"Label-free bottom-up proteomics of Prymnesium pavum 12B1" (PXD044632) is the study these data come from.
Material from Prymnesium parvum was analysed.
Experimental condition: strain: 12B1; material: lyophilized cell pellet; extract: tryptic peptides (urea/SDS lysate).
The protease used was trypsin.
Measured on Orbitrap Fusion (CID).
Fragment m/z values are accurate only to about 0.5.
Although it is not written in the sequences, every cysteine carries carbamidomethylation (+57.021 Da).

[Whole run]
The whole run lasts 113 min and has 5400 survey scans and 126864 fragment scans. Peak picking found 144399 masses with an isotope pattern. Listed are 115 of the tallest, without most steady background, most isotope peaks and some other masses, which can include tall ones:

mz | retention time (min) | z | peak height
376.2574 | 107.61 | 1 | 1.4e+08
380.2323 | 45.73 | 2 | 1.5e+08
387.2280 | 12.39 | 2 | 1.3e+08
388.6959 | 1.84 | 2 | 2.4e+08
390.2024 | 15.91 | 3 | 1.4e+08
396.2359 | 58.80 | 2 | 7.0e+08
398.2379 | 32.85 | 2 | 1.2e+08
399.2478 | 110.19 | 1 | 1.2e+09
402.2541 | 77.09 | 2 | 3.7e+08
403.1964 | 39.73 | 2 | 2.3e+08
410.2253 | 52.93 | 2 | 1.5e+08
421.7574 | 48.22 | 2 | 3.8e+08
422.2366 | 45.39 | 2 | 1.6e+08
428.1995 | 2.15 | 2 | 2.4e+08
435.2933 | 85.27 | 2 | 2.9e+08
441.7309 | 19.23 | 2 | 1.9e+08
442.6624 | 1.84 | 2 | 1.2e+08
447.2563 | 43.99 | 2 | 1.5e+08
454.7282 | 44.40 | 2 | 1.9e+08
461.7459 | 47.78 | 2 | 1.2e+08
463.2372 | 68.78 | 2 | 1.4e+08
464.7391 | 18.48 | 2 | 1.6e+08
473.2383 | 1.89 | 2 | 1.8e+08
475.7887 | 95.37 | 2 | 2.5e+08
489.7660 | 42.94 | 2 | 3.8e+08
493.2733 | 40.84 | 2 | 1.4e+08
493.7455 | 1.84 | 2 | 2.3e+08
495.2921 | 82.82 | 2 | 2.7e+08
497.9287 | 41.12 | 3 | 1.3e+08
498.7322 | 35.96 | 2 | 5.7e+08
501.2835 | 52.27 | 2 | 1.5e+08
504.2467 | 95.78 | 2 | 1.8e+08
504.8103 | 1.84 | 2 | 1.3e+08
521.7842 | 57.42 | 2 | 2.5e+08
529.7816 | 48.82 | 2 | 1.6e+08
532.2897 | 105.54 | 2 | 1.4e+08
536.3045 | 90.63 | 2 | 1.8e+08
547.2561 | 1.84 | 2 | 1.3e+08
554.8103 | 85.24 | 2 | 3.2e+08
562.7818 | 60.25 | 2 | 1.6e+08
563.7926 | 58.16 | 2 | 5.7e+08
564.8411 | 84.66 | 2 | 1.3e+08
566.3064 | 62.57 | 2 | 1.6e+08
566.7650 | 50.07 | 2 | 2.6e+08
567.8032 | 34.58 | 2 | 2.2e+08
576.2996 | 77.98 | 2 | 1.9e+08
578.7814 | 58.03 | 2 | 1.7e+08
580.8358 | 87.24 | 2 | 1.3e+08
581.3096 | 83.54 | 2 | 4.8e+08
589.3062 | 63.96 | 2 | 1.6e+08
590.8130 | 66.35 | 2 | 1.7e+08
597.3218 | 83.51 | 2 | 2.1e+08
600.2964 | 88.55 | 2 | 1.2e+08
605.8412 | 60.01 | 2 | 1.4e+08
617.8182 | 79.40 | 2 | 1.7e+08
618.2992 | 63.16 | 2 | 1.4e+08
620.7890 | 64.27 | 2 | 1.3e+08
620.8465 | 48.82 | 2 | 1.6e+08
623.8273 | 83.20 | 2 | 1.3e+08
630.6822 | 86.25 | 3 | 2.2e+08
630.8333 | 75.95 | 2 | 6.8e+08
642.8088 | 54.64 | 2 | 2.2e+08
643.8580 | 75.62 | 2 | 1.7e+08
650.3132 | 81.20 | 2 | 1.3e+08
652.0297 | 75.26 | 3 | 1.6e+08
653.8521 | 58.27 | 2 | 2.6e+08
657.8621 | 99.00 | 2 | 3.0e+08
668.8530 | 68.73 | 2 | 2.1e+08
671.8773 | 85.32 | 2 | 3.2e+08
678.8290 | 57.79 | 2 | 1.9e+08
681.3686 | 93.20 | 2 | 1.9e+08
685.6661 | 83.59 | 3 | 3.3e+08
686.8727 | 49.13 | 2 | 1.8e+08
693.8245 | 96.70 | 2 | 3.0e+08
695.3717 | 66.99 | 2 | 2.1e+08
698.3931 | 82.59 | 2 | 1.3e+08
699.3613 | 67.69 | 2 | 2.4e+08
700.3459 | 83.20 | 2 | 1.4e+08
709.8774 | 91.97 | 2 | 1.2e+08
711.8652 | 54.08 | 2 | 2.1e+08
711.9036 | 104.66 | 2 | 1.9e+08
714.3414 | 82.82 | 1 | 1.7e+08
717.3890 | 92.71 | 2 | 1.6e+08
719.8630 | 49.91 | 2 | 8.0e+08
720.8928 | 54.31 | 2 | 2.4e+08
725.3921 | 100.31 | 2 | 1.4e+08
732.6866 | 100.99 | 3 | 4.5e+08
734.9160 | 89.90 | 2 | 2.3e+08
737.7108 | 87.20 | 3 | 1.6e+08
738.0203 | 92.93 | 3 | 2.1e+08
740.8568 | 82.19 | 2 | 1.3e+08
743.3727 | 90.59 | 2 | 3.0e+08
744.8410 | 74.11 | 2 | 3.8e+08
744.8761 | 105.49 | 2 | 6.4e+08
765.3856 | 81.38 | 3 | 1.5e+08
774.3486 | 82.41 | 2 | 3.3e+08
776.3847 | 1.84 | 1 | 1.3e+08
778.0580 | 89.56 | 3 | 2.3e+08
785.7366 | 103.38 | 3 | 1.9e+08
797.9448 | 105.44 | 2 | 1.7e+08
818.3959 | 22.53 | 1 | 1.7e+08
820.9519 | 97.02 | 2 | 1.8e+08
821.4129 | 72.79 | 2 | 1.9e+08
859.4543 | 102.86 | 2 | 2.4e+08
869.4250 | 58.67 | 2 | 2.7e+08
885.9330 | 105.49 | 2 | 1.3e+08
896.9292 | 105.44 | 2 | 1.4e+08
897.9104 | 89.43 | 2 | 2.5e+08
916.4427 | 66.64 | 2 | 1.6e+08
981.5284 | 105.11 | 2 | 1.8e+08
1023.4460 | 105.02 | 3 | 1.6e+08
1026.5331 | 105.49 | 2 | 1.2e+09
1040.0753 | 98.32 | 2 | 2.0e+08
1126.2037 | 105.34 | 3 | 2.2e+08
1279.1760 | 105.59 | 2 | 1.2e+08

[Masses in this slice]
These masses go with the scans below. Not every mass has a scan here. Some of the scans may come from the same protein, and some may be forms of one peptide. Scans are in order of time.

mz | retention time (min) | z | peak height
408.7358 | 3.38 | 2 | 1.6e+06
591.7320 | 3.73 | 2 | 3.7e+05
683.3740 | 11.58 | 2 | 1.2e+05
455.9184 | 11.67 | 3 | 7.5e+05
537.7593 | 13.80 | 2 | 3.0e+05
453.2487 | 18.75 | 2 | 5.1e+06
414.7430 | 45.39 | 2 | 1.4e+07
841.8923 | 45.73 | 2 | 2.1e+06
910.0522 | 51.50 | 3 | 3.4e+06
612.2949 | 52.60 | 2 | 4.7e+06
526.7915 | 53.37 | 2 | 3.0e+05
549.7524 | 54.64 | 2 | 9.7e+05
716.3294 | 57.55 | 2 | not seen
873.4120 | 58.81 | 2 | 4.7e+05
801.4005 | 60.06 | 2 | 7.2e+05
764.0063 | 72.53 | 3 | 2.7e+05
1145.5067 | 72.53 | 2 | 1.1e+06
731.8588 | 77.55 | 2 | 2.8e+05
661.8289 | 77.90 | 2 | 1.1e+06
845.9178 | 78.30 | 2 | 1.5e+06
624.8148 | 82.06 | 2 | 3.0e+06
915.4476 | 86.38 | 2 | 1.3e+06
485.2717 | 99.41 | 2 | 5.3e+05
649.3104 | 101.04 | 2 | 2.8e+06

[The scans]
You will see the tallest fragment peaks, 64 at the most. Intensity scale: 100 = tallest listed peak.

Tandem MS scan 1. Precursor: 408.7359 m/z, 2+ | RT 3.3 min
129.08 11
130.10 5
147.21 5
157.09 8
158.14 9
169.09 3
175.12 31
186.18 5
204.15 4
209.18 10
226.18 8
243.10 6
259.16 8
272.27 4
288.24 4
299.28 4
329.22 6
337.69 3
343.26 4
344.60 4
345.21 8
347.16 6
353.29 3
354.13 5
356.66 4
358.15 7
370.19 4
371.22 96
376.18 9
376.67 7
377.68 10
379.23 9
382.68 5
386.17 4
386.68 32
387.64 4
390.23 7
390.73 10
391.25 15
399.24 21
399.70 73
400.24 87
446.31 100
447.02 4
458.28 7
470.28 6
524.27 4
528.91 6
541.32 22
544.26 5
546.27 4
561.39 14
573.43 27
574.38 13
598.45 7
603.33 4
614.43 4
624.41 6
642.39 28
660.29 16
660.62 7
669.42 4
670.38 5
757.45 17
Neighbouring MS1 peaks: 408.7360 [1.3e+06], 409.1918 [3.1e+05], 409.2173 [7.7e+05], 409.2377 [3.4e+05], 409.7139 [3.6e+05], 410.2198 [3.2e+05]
Putative IDs:
1. RVDVATR (confidence 99%)
From: RRM domain-containing protein (AB1Y20_014261, A0AB34IDI4)
Ion assignments:
129.08: a1+
157.09: y1-H2O+
158.14: y1-NH3+
175.12: y1+
259.16: y2-NH3+
329.22: y3-H2O+
343.26: a3+
347.16: y3+
353.29: b3-H2O+
354.13: b3-NH3+
371.22: b3+
399.70: prec-H2O++
446.31: y4+
470.28: b4+
524.27: b5-NH3+
541.32: b5+
544.26: y5-NH3+
561.39: y5+
614.43: a6+
624.41: b6-H2O+
642.39: b6+
660.29: y6+

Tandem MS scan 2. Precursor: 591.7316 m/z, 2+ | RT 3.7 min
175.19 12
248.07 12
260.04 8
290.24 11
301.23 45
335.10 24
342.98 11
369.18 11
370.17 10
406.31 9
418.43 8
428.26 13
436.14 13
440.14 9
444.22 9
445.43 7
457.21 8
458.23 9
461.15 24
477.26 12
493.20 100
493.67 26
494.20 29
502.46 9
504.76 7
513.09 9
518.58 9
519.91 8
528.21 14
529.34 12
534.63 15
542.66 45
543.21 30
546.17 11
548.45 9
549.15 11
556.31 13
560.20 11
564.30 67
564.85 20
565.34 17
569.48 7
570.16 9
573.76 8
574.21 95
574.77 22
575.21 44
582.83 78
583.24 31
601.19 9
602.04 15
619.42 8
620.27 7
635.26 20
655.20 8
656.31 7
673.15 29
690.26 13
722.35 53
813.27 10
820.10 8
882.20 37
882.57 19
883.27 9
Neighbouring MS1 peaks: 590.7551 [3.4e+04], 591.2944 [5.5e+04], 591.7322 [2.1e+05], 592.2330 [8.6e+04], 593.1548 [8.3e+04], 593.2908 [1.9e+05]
Putative IDs:
1. NGECSAAGTCR (confidence 99%)
From: Peptidase C1A papain C-terminal domain-containing protein (AB1Y20_021769, A0AB34JMH1)
Ion assignments:
175.19: y1+
301.23: b3+
335.10: y2+
436.14: y3+
444.22: b4-NH3+
461.15: b4+
493.20: y4+
564.30: y5+
582.83: prec-H2O++
601.19: b6-H2O+
619.42: b6+
635.26: y6+
673.15: b7-NH3+
690.26: b7+
722.35: y7+
882.20: y8+

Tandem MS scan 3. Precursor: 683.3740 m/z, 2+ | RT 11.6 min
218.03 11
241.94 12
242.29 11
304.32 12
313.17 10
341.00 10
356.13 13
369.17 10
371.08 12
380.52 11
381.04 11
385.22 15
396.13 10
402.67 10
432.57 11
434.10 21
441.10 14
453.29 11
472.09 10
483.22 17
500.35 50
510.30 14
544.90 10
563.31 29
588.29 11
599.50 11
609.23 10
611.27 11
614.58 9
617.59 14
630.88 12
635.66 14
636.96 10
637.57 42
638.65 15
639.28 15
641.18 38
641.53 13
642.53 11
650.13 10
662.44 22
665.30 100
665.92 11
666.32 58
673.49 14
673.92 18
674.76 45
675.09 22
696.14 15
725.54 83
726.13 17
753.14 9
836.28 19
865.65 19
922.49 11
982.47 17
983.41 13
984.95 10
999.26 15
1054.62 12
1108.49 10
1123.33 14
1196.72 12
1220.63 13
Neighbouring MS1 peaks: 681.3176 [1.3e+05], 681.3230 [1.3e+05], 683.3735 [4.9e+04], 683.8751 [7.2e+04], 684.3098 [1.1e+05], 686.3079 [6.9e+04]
Putative IDs:
1. AVAAAEQPKPQQK (confidence 90%)
From: Saposin B-type domain-containing protein (AB1Y20_019205, A0AB34JTT4)
Ion assignments:
242.29: b3+
313.17: b4+
356.13: a5+
385.22: y3-H2O+
500.35: y4+
611.27: y5-NH3+
641.18: b7+
674.76: prec-H2O++
725.54: y6+
982.47: y8+
983.41: y8+ isotope

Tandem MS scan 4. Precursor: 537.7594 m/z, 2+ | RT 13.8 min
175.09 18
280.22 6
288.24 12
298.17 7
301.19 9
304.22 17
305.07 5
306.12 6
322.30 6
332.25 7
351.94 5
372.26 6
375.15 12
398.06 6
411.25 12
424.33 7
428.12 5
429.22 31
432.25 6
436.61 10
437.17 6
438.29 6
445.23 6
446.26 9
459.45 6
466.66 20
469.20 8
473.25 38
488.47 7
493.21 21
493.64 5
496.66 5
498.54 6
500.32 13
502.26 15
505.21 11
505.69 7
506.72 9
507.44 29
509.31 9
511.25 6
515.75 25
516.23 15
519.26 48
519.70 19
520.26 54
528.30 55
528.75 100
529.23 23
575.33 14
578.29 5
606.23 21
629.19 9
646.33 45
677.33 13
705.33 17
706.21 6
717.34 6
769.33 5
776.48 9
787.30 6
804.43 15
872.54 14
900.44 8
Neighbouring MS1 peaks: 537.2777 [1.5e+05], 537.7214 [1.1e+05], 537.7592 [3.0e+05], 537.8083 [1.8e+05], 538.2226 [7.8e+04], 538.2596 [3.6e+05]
Putative IDs:
1. AAQSAAEAAER (confidence 99%)
From: SH3 domain-containing protein (AB1Y20_002277, A0AB34J8P6)
Ion assignments:
175.09: y1+
288.24: y5++
304.22: y2+
375.15: y3+
411.25: b5-H2O+
429.22: b5+
446.26: y4+
500.32: b6+
502.26: y10++
528.75: prec-H2O++
575.33: y5+
646.33: y6+
717.34: y7+
787.30: y8-NH3+
804.43: y8+
900.44: b10+

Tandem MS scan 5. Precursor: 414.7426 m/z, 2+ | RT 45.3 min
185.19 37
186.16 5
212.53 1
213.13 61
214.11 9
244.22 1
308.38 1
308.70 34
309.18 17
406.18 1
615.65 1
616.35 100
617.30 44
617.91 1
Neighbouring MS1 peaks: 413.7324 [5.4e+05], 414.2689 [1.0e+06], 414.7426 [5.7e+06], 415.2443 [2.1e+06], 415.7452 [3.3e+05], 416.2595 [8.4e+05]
Putative IDs:
1. LVPSLDGK (confidence 60%)
From: Enoyl reductase (ER) domain-containing protein (AB1Y20_007853, A0AB34IV46), if the peptide is right
Ion assignments:
185.19: a2+
213.13: b2+
308.70: y6++
616.35: y6+
617.30: y6+ isotope

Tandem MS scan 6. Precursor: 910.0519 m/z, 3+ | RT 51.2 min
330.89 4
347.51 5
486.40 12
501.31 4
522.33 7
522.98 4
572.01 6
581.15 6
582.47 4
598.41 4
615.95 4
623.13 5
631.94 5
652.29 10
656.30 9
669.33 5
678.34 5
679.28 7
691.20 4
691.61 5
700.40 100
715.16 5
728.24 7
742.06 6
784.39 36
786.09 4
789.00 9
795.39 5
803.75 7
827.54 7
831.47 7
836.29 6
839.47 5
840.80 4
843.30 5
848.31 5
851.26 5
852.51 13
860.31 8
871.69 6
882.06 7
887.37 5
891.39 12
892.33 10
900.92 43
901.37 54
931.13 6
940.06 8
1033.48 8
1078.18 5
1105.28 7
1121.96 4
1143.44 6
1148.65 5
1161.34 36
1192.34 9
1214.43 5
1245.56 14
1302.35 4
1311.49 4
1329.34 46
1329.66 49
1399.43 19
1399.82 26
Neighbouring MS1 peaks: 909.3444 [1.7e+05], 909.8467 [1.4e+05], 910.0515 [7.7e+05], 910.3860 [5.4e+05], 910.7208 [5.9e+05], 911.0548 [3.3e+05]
Putative IDs:
1. DGGDGGDDDTKQPAPGPSDDGSSNPLTR (confidence 90%)
From: Peroxisomal membrane protein MPV17 (AB1Y20_000207, A0AB34K7J3)
Ion assignments:
486.40: y4+
652.29: y13++
656.30: b14-H2O++
669.33: y6-H2O+
700.40: y14++
784.39: y16++
831.47: y8+
887.37: b10-H2O+
1033.48: b11+
1078.18: y21++
1121.96: b24++
1143.44: b12-H2O+
1148.65: y11+
1161.34: b12+
1192.34: y24++
1245.56: y12+
1311.49: b14-H2O+
1329.66: b14+
1399.82: y14+

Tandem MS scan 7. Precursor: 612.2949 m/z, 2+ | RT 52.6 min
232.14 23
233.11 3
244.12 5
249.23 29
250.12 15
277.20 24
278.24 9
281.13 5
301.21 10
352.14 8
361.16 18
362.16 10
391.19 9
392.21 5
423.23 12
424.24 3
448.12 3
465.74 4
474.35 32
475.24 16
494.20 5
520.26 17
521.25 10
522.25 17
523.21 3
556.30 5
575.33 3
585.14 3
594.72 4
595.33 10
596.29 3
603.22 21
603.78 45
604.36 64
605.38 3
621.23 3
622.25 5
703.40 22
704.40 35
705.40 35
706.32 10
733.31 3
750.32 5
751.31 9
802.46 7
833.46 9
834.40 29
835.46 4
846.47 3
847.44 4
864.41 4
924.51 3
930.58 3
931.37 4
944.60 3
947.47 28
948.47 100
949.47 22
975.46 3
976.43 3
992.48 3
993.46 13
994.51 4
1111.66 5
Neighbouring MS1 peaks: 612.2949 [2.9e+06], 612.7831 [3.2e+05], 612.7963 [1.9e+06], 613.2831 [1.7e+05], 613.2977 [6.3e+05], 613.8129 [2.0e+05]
Putative IDs:
1. LYNETELEGR (confidence 99%)
From: RRM domain-containing protein (AB1Y20_014261, A0AB34IDI4)
Ion assignments:
232.14: y2+
249.23: a2+
277.20: b2+
361.16: y3+
391.19: b3+
474.35: y4+
520.26: b4+
603.78: prec-H2O++
621.23: b5+
704.40: y6+
733.31: b6-NH3+
750.32: b6+
833.46: y7+
846.47: b7-NH3+
947.47: y8+
975.46: b8-NH3+
992.48: b8+

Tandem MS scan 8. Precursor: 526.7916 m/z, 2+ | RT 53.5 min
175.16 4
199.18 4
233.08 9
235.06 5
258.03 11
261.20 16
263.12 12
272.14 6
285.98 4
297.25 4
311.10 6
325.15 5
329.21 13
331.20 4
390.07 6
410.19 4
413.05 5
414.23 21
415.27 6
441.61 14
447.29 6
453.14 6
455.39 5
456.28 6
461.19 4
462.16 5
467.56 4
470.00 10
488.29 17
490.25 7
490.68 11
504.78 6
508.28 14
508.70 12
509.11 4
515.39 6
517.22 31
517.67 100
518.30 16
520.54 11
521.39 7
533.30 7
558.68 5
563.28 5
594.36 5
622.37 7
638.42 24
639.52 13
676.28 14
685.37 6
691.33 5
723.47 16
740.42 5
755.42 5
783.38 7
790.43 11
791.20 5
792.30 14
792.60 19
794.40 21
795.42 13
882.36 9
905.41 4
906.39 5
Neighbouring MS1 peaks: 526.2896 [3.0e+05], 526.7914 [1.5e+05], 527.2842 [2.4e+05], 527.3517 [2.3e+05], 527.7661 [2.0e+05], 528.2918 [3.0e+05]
Putative IDs:
1. TGVATTFINK picked at isotope +1 (confidence 99%)
From: RNA helicase (AB1Y20_000255, A0AB34K8I4)
Ion assignments:
258.03: b3+
261.20: y2+
311.10: b4-H2O+
329.21: b4+
447.29: y8++
517.67: prec-H2O++
622.37: y5+
723.47: y6+
794.40: y7+
795.42: y7+ isotope
905.41: b9+

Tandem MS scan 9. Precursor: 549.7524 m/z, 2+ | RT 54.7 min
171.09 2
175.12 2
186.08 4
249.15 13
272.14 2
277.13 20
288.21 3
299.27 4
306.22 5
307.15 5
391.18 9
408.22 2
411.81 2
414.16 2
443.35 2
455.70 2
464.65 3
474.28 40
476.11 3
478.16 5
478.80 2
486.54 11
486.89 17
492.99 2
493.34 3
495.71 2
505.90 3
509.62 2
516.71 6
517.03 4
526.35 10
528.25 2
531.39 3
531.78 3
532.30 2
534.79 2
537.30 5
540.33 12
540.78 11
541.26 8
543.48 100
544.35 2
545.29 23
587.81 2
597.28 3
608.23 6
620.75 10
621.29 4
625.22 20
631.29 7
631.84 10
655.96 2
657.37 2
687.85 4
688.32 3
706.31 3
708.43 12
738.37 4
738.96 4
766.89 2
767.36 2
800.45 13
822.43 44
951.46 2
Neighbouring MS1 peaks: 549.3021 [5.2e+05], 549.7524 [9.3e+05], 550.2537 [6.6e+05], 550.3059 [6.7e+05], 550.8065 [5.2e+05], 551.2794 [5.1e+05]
Putative IDs:
1. FENYAPMAR (confidence 99%)
From: Flavin reductase like domain-containing protein (AB1Y20_000628, A0AB34KAY5)
Ion assignments:
175.12: y1+
249.15: a2+
277.13: b2+
391.18: b3+
474.28: y4+
537.30: b4-NH3+
540.78: prec-H2O++
545.29: y5+
597.28: a5+
608.23: b5-NH3+
625.22: b5+
708.43: y6+
822.43: y7+
951.46: y8+

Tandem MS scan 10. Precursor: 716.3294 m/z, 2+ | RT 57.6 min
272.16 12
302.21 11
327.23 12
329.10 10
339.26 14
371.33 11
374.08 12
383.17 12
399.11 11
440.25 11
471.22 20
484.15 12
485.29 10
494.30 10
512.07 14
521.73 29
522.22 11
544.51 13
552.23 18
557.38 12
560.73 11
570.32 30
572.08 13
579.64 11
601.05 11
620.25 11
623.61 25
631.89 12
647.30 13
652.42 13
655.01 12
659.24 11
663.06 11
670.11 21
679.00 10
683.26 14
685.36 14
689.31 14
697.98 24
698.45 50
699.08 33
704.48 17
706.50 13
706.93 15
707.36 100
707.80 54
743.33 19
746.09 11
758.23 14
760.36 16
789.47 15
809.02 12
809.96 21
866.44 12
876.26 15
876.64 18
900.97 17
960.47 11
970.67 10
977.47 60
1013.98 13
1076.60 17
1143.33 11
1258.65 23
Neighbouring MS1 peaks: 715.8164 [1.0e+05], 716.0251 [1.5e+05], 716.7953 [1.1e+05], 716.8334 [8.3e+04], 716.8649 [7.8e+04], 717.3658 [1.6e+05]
Putative IDs:
1. AAEAEAEAEAEAAAK (confidence 90%)
From: Uncharacterized protein (AB1Y20_014201, A0AB34IFI3)
Ion assignments:
272.16: b3+
471.22: y5-H2O+
689.31: y7+
707.36: prec-H2O++
743.33: b8+
760.36: y8+
960.47: y10+
1143.33: b12+

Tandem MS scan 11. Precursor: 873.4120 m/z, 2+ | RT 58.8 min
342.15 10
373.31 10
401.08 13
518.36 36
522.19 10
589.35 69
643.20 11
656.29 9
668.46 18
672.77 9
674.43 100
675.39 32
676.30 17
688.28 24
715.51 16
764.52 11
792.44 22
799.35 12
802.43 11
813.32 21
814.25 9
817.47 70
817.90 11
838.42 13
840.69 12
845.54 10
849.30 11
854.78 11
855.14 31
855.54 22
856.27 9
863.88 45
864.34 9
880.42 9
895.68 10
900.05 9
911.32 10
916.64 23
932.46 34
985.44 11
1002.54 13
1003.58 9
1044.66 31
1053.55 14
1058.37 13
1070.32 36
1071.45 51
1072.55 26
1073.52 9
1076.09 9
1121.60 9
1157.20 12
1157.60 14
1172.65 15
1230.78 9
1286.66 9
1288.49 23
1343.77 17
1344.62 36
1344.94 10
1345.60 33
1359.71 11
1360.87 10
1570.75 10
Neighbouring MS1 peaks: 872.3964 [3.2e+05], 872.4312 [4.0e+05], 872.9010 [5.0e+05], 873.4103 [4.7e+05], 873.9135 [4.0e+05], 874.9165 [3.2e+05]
Putative IDs:
1. GGSEENQQVEVATLER (confidence 99%)
From: Cilia- and flagella-associated protein 43 (AB1Y20_001814, A0AB34KCT4)
Ion assignments:
518.36: y4+
589.35: y5+
688.28: y6+
813.32: b8-NH3+
814.25: b8-NH3+ isotope
817.47: y7+
864.34: prec-H2O++
911.32: b9-H2O+
916.64: y8+
1044.66: y9+
1058.37: b10+
1157.60: b11+
1172.65: y10+
1286.66: y11+

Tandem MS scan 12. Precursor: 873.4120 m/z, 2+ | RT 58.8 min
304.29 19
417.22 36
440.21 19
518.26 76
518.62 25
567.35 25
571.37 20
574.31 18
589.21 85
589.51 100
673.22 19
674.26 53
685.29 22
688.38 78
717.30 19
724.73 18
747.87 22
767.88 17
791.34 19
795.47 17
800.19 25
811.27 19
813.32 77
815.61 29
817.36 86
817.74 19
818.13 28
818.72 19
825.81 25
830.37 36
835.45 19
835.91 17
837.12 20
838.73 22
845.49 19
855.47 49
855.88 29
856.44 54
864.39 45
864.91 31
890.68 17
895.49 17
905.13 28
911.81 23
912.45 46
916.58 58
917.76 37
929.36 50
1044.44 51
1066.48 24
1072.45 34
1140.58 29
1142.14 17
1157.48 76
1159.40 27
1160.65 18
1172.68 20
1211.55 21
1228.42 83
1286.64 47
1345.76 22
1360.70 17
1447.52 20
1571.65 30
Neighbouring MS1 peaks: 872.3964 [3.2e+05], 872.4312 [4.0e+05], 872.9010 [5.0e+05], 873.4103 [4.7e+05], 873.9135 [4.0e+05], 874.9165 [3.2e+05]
The same precursor as scan 11 and at about the same time. Recurring here: scan 11's y4+, y5+, y6+, y7+, y8+, y9+, y10+ and y11+.
Putative IDs:
1. GGSEENQQVEVATLER (confidence 99%)
From: Cilia- and flagella-associated protein 43 (AB1Y20_001814, A0AB34KCT4)
Ion assignments:
417.22: y3+
518.26: y4+
571.37: y5-H2O+
574.31: b6+
589.21: y5+
674.26: a7+
685.29: b7-NH3+
688.38: y6+
813.32: b8-NH3+
817.36: y7+
830.37: b8+
835.91: y15-H2O++
864.39: prec-H2O++
916.58: y8+
917.76: y8+ isotope
929.36: b9+
1044.44: y9+
1157.48: b11+
1172.68: y10+
1211.55: b12-NH3+
1228.42: b12+
1286.64: y11+
1571.65: b15+

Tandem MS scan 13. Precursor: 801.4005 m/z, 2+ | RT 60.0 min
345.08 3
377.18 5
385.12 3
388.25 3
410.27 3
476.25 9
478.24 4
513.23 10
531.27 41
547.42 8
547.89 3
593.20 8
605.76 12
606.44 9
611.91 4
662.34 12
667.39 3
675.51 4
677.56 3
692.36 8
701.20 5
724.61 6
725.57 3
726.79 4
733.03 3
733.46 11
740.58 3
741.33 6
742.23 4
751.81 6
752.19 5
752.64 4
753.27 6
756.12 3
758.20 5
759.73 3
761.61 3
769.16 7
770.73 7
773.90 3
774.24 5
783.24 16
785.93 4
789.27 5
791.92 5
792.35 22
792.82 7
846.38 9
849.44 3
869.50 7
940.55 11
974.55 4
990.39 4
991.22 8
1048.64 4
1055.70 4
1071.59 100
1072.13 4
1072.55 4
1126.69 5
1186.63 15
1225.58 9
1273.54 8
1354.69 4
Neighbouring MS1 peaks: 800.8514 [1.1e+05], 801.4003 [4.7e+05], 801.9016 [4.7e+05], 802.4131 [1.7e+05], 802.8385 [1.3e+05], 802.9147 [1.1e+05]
Putative IDs:
1. LSQSDPQLADAVETK (confidence 99%)
From: Coiled-coil domain-containing protein 39 (AB1Y20_001990, A0AB34J9Q3)
Ion assignments:
377.18: y3+
388.25: a4+
476.25: y4+
513.23: b5-H2O+
531.27: b5+
547.42: y5+
662.34: y6+
733.46: y7+
792.35: prec-H2O++
846.38: y8+
869.50: b8+
940.55: b9+
974.55: y9+
1071.59: y10+
1126.69: b11+
1186.63: y11+
1225.58: b12+
1354.69: b13+

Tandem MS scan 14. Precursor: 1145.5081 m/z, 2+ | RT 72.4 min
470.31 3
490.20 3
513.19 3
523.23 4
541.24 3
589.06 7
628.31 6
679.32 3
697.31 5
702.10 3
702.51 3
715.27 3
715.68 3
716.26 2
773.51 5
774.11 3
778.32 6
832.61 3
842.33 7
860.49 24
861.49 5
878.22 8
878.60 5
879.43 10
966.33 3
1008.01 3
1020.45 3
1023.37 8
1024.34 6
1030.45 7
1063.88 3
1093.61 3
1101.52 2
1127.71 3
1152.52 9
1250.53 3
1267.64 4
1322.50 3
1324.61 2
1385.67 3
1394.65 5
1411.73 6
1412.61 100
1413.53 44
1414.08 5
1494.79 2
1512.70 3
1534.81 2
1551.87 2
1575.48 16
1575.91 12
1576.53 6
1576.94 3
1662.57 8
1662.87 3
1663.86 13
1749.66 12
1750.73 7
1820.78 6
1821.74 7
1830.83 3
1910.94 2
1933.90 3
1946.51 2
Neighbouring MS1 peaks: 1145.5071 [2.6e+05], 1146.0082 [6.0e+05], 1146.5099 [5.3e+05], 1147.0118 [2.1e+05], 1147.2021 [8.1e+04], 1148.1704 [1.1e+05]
Putative IDs:
1. AGEVLASSYPYEGSTGTCDPTK (confidence 99%)
From: Uncharacterized protein (AB1Y20_023133, A0AB34JD76)
Ion assignments:
470.31: b5+
513.19: a6+
523.23: b6-H2O+
541.24: b6+
628.31: b7+
697.31: b8-H2O+
715.27: b8+
778.32: y7+
860.49: b9-H2O+
861.49: b9-H2O+ isotope
878.60: b9+
879.43: y8+
966.33: y9+
1023.37: y10+
1024.34: y10+ isotope
1152.52: y11+
1267.64: b12+
1324.61: b13+
1411.73: b14+
1412.61: y13+
1413.53: y13+ isotope
1494.79: b15-H2O+
1512.70: b15+
1575.48: y14+
1662.57: y15+
1749.66: y16+
1750.73: y16+ isotope
1820.78: y17+
1821.74: y17+ isotope
1830.83: b18+
1933.90: y18+

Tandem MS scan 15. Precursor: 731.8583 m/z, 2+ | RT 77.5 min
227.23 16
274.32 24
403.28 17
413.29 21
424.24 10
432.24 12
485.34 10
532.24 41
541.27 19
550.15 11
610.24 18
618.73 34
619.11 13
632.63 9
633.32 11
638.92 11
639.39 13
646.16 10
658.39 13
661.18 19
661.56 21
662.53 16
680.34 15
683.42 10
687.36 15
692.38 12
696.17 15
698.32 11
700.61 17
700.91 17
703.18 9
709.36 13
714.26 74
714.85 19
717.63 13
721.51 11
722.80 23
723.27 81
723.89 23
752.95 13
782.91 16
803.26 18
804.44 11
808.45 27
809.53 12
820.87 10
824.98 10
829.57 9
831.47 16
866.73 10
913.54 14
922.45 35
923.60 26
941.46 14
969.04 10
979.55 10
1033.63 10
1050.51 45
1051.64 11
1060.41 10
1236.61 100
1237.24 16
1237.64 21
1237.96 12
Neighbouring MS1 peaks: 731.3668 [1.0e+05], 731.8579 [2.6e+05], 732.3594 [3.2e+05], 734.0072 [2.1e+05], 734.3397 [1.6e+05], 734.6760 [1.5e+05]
Putative IDs:
1. LIGEQNFEEEVR (confidence 99%)
From: RNA helicase (AB1Y20_000255, A0AB34K8I4)
Ion assignments:
227.23: b2+
274.32: y2+
403.28: y3+
413.29: b4+
532.24: y4+
541.27: b5+
618.73: y10++
723.27: prec-H2O++
808.45: y6+
809.53: y6+ isotope
913.54: b8-H2O+
922.45: y7+
923.60: y7+ isotope
1050.51: y8+
1051.64: y8+ isotope
1060.41: b9+
1236.61: y10+

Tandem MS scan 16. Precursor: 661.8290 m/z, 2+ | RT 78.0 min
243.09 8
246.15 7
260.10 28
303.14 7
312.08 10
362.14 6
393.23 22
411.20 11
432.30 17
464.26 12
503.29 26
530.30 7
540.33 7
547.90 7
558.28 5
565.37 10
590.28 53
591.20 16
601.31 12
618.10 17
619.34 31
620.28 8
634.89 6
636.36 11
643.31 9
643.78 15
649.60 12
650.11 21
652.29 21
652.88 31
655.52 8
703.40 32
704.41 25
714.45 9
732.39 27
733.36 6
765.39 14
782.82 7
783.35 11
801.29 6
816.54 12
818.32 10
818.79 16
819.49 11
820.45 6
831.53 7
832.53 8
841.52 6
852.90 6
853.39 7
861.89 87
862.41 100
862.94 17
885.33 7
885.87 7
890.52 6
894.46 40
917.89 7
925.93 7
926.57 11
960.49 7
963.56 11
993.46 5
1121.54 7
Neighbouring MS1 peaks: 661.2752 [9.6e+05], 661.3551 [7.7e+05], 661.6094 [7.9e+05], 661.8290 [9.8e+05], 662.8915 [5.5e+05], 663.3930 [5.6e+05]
Putative IDs:
1. EVTVEEATAFAR (confidence 99%)
From: Uncharacterized protein (AB1Y20_018665, A0AB34JQK9)
Ion assignments:
246.15: y2+
312.08: b3-H2O+
393.23: y3+
411.20: b4-H2O+
464.26: y4+
530.30: a5+
540.33: b5-H2O+
547.90: y10++
558.28: b5+
565.37: y5+
619.34: y6-NH3+
620.28: y6-NH3+ isotope
636.36: y6+
652.88: prec-H2O++
765.39: y7+
841.52: b8-H2O+
894.46: y8+
993.46: y9+

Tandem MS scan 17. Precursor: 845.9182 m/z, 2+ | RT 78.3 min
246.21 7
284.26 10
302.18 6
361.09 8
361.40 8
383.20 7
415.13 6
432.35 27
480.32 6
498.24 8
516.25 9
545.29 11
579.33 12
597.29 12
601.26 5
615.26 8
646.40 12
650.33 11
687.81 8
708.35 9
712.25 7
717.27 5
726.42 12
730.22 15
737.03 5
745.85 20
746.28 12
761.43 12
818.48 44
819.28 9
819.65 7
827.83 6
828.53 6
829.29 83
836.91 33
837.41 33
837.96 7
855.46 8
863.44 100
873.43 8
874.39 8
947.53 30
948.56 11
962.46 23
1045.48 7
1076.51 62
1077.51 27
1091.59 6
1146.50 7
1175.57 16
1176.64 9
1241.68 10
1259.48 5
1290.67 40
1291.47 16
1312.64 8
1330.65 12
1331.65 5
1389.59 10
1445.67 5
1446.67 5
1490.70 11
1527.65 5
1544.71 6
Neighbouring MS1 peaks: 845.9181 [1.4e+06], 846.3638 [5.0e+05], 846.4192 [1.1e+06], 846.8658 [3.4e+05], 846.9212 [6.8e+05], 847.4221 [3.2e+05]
Putative IDs:
1. TVTVDVEEGDTIADVK (confidence 99%)
From: Ubiquitin-like domain-containing protein (AB1Y20_004944, A0AB34J2R7)
Ion assignments:
246.21: y2+
284.26: b3-H2O+
302.18: b3+
361.40: y3+
383.20: b4-H2O+
432.35: y4+
498.24: b5-H2O+
516.25: b5+
545.29: y5+
579.33: y11-H2O++
597.29: b6-H2O+
615.26: b6+
646.40: y6+
726.42: b7-H2O+
737.03: y14-H2O++
745.85: y14++
761.43: y7+
818.48: y8+
819.28: y8+ isotope
837.41: prec-H2O++
855.46: b8-H2O+
873.43: b8+
947.53: y9+
948.56: y9+ isotope
1045.48: b10+
1076.51: y10+
1077.51: y10+ isotope
1146.50: b11+
1175.57: y11+
1176.64: y11+ isotope
1241.68: b12-H2O+
1259.48: b12+
1290.67: y12+
1312.64: b13-H2O+
1330.65: b13+
1331.65: b13+ isotope
1389.59: y13+
1445.67: b14+
1446.67: b14+ isotope
1490.70: y14+
1544.71: b15+

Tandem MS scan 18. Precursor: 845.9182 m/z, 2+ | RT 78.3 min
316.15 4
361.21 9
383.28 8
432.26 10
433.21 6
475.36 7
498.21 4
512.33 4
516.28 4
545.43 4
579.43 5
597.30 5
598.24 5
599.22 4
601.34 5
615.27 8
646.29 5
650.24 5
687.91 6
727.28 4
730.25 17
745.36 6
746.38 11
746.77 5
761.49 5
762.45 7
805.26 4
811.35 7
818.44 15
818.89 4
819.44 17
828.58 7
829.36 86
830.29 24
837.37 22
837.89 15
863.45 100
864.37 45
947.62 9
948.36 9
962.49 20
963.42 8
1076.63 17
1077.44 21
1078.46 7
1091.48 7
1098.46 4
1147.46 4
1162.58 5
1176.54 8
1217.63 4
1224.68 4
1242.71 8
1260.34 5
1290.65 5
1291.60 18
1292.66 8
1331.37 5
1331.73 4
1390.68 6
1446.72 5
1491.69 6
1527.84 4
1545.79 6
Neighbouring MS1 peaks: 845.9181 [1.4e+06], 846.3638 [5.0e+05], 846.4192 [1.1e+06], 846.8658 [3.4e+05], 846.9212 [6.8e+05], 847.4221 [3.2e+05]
Same precursor as scan 17 and at about the same time. Shared peaks include scan 17's y4+, y5+, y6+, y7+, y8+, y9+, y10+ and y12+.
Putative IDs:
1. TVTVDVEEGDTIADVK (confidence 90%)
From: Ubiquitin-like domain-containing protein (AB1Y20_004944, A0AB34J2R7)
Ion assignments:
361.21: y3+
383.28: b4-H2O+
432.26: y4+
498.21: b5-H2O+
516.28: b5+
545.43: y5+
597.30: b6-H2O+
615.27: b6+
646.29: y6+
761.49: y7+
818.44: y8+
837.89: prec-NH3++
947.62: y9+
1076.63: y10+
1290.65: y12+

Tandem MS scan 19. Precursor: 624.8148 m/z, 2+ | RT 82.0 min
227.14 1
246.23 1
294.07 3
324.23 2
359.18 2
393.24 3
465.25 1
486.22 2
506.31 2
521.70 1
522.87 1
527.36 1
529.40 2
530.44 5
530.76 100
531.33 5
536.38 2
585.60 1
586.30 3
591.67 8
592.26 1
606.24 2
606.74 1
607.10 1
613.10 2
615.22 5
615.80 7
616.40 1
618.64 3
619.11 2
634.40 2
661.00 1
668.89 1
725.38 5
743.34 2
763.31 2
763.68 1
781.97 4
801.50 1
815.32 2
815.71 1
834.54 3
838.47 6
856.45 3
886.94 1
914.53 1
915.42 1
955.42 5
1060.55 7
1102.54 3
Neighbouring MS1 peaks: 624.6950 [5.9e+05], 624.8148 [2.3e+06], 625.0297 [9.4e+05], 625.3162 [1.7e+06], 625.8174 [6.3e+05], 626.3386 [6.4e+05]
Putative IDs: no confident match

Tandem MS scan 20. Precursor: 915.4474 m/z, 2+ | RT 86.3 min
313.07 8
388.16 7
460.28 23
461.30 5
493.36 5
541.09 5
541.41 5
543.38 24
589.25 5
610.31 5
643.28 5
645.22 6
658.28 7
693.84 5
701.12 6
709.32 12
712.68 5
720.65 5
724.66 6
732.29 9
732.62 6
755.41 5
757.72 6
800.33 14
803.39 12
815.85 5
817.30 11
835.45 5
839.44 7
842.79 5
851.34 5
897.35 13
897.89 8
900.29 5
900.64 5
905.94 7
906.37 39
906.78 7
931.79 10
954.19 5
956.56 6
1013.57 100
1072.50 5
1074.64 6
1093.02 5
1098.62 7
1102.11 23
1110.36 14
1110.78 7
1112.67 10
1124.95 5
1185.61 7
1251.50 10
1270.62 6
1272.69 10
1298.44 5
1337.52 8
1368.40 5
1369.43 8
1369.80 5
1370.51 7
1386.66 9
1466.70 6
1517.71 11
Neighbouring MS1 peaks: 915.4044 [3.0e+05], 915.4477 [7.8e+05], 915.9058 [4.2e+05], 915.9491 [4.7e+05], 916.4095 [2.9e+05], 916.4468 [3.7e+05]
Putative IDs:
1. QALMNCVPLASAADAAAR (confidence 99%)
From: Peptidase C1A papain C-terminal domain-containing protein (AB1Y20_021769, A0AB34JMH1)
Ion assignments:
313.07: b3+
388.16: y4+
541.41: b5-NH3+
645.22: y7+
693.84: y14++
701.12: b6-NH3+
732.29: y8+
800.33: b7-NH3+
803.39: y9+
815.85: y16++
817.30: b7+
897.35: b8-NH3+
906.37: prec-H2O++
1013.57: y11+
1098.62: b10+
1112.67: y12+
1185.61: b11+
1272.69: y13+
1386.66: y14+
1517.71: y15+

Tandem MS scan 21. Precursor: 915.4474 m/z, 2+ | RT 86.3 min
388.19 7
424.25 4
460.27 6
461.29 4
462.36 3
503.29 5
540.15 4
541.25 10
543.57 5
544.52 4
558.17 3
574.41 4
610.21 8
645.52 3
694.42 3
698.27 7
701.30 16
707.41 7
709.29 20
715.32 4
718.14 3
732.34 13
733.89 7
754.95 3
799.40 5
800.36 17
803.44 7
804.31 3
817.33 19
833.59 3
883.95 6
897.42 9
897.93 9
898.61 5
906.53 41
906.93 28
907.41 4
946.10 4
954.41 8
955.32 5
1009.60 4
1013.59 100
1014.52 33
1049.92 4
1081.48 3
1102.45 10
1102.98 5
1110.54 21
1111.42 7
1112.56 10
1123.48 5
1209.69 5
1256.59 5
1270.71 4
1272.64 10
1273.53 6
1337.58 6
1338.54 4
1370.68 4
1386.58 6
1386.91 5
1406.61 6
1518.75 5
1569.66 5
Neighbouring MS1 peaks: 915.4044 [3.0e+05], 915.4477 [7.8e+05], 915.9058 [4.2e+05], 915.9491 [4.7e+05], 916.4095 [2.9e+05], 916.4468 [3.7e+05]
The same precursor as scan 20 and at about the same time. Recurring here: that scan's b7+, y4+, y8+, y9+, y11+, y12+, y13+ and y14+.
Putative IDs:
1. QALMNCVPLASAADAAAR (confidence 99%)
From: Peptidase C1A papain C-terminal domain-containing protein (AB1Y20_021769, A0AB34JMH1)
Ion assignments:
388.19: y4+
503.29: y5+
540.15: b5-H2O+
541.25: b5-NH3+
558.17: b5+
574.41: y6+
701.30: b6-NH3+
715.32: y8-NH3+
718.14: b6+
732.34: y8+
799.40: b7-H2O+
800.36: b7-NH3+
803.44: y9+
804.31: y9+ isotope
817.33: b7+
897.42: b8-NH3+
906.53: prec-H2O++
1009.60: b9-H2O+
1013.59: y11+
1014.52: y11+ isotope
1081.48: b10-NH3+
1112.56: y12+
1256.59: b12+
1272.64: y13+
1273.53: y13+ isotope
1386.58: y14+

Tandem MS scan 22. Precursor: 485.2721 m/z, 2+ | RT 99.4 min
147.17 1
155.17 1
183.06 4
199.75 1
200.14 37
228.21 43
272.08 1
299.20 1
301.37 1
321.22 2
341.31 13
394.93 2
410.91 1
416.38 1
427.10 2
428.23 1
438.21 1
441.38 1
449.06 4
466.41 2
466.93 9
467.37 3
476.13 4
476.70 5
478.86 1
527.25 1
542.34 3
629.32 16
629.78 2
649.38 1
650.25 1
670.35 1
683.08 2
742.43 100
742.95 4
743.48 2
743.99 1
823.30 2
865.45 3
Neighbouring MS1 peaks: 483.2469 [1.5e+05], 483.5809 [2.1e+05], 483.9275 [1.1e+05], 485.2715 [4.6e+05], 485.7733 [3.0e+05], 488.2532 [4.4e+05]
Putative IDs:
1. NIISFFTK (confidence 95%)
From: RNA helicase (AB1Y20_000255, A0AB34K8I4)
Ion assignments:
200.14: a2+
228.21: b2+
341.31: b3+
542.34: y4+
629.32: y5+
742.43: y6+
823.30: b7+

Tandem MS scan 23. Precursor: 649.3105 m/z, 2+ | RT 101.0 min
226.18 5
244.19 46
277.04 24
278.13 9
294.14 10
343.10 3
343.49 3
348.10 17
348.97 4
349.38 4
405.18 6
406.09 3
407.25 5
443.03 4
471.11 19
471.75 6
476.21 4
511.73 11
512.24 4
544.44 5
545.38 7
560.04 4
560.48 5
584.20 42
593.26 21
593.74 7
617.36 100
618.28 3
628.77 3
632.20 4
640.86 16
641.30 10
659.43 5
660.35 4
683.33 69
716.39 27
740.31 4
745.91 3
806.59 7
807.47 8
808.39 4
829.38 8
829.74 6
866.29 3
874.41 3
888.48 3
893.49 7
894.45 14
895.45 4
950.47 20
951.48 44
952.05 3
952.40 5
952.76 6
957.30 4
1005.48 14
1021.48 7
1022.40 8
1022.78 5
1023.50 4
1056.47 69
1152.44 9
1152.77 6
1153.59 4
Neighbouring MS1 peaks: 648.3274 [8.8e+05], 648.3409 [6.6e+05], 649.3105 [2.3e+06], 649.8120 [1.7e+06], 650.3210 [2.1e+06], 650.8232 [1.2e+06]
Putative IDs:
1. [+42.0106]-AYAGSFDHLFK (confidence 99%)
From: Uncharacterized protein (AB1Y20_018665, A0AB34JQK9)
Ion assignments:
277.04: b2+
294.14: y2+
348.10: b3+
405.18: b4+
407.25: y3+
511.73: y9++
544.44: y4+
593.26: y10++
659.43: y5+
893.49: y7+
950.47: y8+
1021.48: y9+

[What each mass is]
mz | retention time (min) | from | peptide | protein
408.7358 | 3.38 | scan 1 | RVDVATR | RRM domain-containing protein (A0AB34IDI4)
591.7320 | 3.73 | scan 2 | NGECSAAGTCR | Peptidase C1A papain C-terminal domain-containing protein (A0AB34JMH1)
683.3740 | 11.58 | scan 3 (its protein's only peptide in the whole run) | AVAAAEQPKPQQK | Saposin B-type domain-containing protein (A0AB34JTT4) (rests on one peptide)
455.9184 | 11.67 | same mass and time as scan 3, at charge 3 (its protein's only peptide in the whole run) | AVAAAEQPKPQQK | Saposin B-type domain-containing protein (A0AB34JTT4) (rests on one peptide)
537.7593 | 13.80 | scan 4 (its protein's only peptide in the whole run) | AAQSAAEAAER | SH3 domain-containing protein (A0AB34J8P6) (rests on one peptide)
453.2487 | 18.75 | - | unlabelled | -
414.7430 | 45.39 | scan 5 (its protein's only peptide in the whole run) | LVPSLDGK (uncertain) | Enoyl reductase (ER) domain-containing protein (A0AB34IV46), if the peptide is right (rests on one peptide)
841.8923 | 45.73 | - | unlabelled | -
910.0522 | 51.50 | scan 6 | DGGDGGDDDTKQPAPGPSDDGSSNPLTR | Peroxisomal membrane protein MPV17 (A0AB34K7J3)
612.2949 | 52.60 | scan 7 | LYNETELEGR | RRM domain-containing protein (A0AB34IDI4)
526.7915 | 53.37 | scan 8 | TGVATTFINK picked at isotope +1 | RNA helicase (A0AB34K8I4)
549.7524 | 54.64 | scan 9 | FENYAPMAR | Flavin reductase like domain-containing protein (A0AB34KAY5)
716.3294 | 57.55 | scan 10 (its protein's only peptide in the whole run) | AAEAEAEAEAEAAAK | Uncharacterized protein (A0AB34IFI3) (rests on one peptide)
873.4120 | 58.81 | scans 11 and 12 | GGSEENQQVEVATLER | Cilia- and flagella-associated protein 43 (A0AB34KCT4)
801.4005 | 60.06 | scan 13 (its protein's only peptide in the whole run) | LSQSDPQLADAVETK | Coiled-coil domain-containing protein 39 (A0AB34J9Q3) (rests on one peptide)
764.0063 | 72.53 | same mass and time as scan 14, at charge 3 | AGEVLASSYPYEGSTGTCDPTK | Uncharacterized protein (A0AB34JD76)
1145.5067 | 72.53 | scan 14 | AGEVLASSYPYEGSTGTCDPTK | Uncharacterized protein (A0AB34JD76)
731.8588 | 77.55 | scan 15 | LIGEQNFEEEVR | RNA helicase (A0AB34K8I4)
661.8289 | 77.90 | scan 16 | EVTVEEATAFAR | Uncharacterized protein (A0AB34JQK9)
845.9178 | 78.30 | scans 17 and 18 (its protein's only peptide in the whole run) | TVTVDVEEGDTIADVK | Ubiquitin-like domain-containing protein (A0AB34J2R7) (rests on one peptide)
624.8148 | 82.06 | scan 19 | unlabelled | -
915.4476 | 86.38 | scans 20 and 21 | QALMNCVPLASAADAAAR | Peptidase C1A papain C-terminal domain-containing protein (A0AB34JMH1)
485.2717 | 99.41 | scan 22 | NIISFFTK | RNA helicase (A0AB34K8I4)
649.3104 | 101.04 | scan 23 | [+42.0106]-AYAGSFDHLFK | Uncharacterized protein (A0AB34JQK9)

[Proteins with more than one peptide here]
- Scans 1 and 7: 2 peptides of RRM domain-containing protein (AB1Y20_014261, A0AB34IDI4). These scans cover residues 119-125 and 150-159 of its 231 residues.
- Scans 2, 20 and 21: 2 peptides of Peptidase C1A papain C-terminal domain-containing protein (AB1Y20_021769, A0AB34JMH1). These scans cover residues 110-127 and 169-179 of its 438 residues.
- Scans 8, 15 and 22: 3 peptides of RNA helicase (AB1Y20_000255, A0AB34K8I4). These scans cover residues 322-341 and 503-512 of its 603 residues.
- Scans 16 and 23: 2 peptides of Uncharacterized protein (AB1Y20_018665, A0AB34JQK9). These scans cover residues 2-12 and 132-143 of its 204 residues.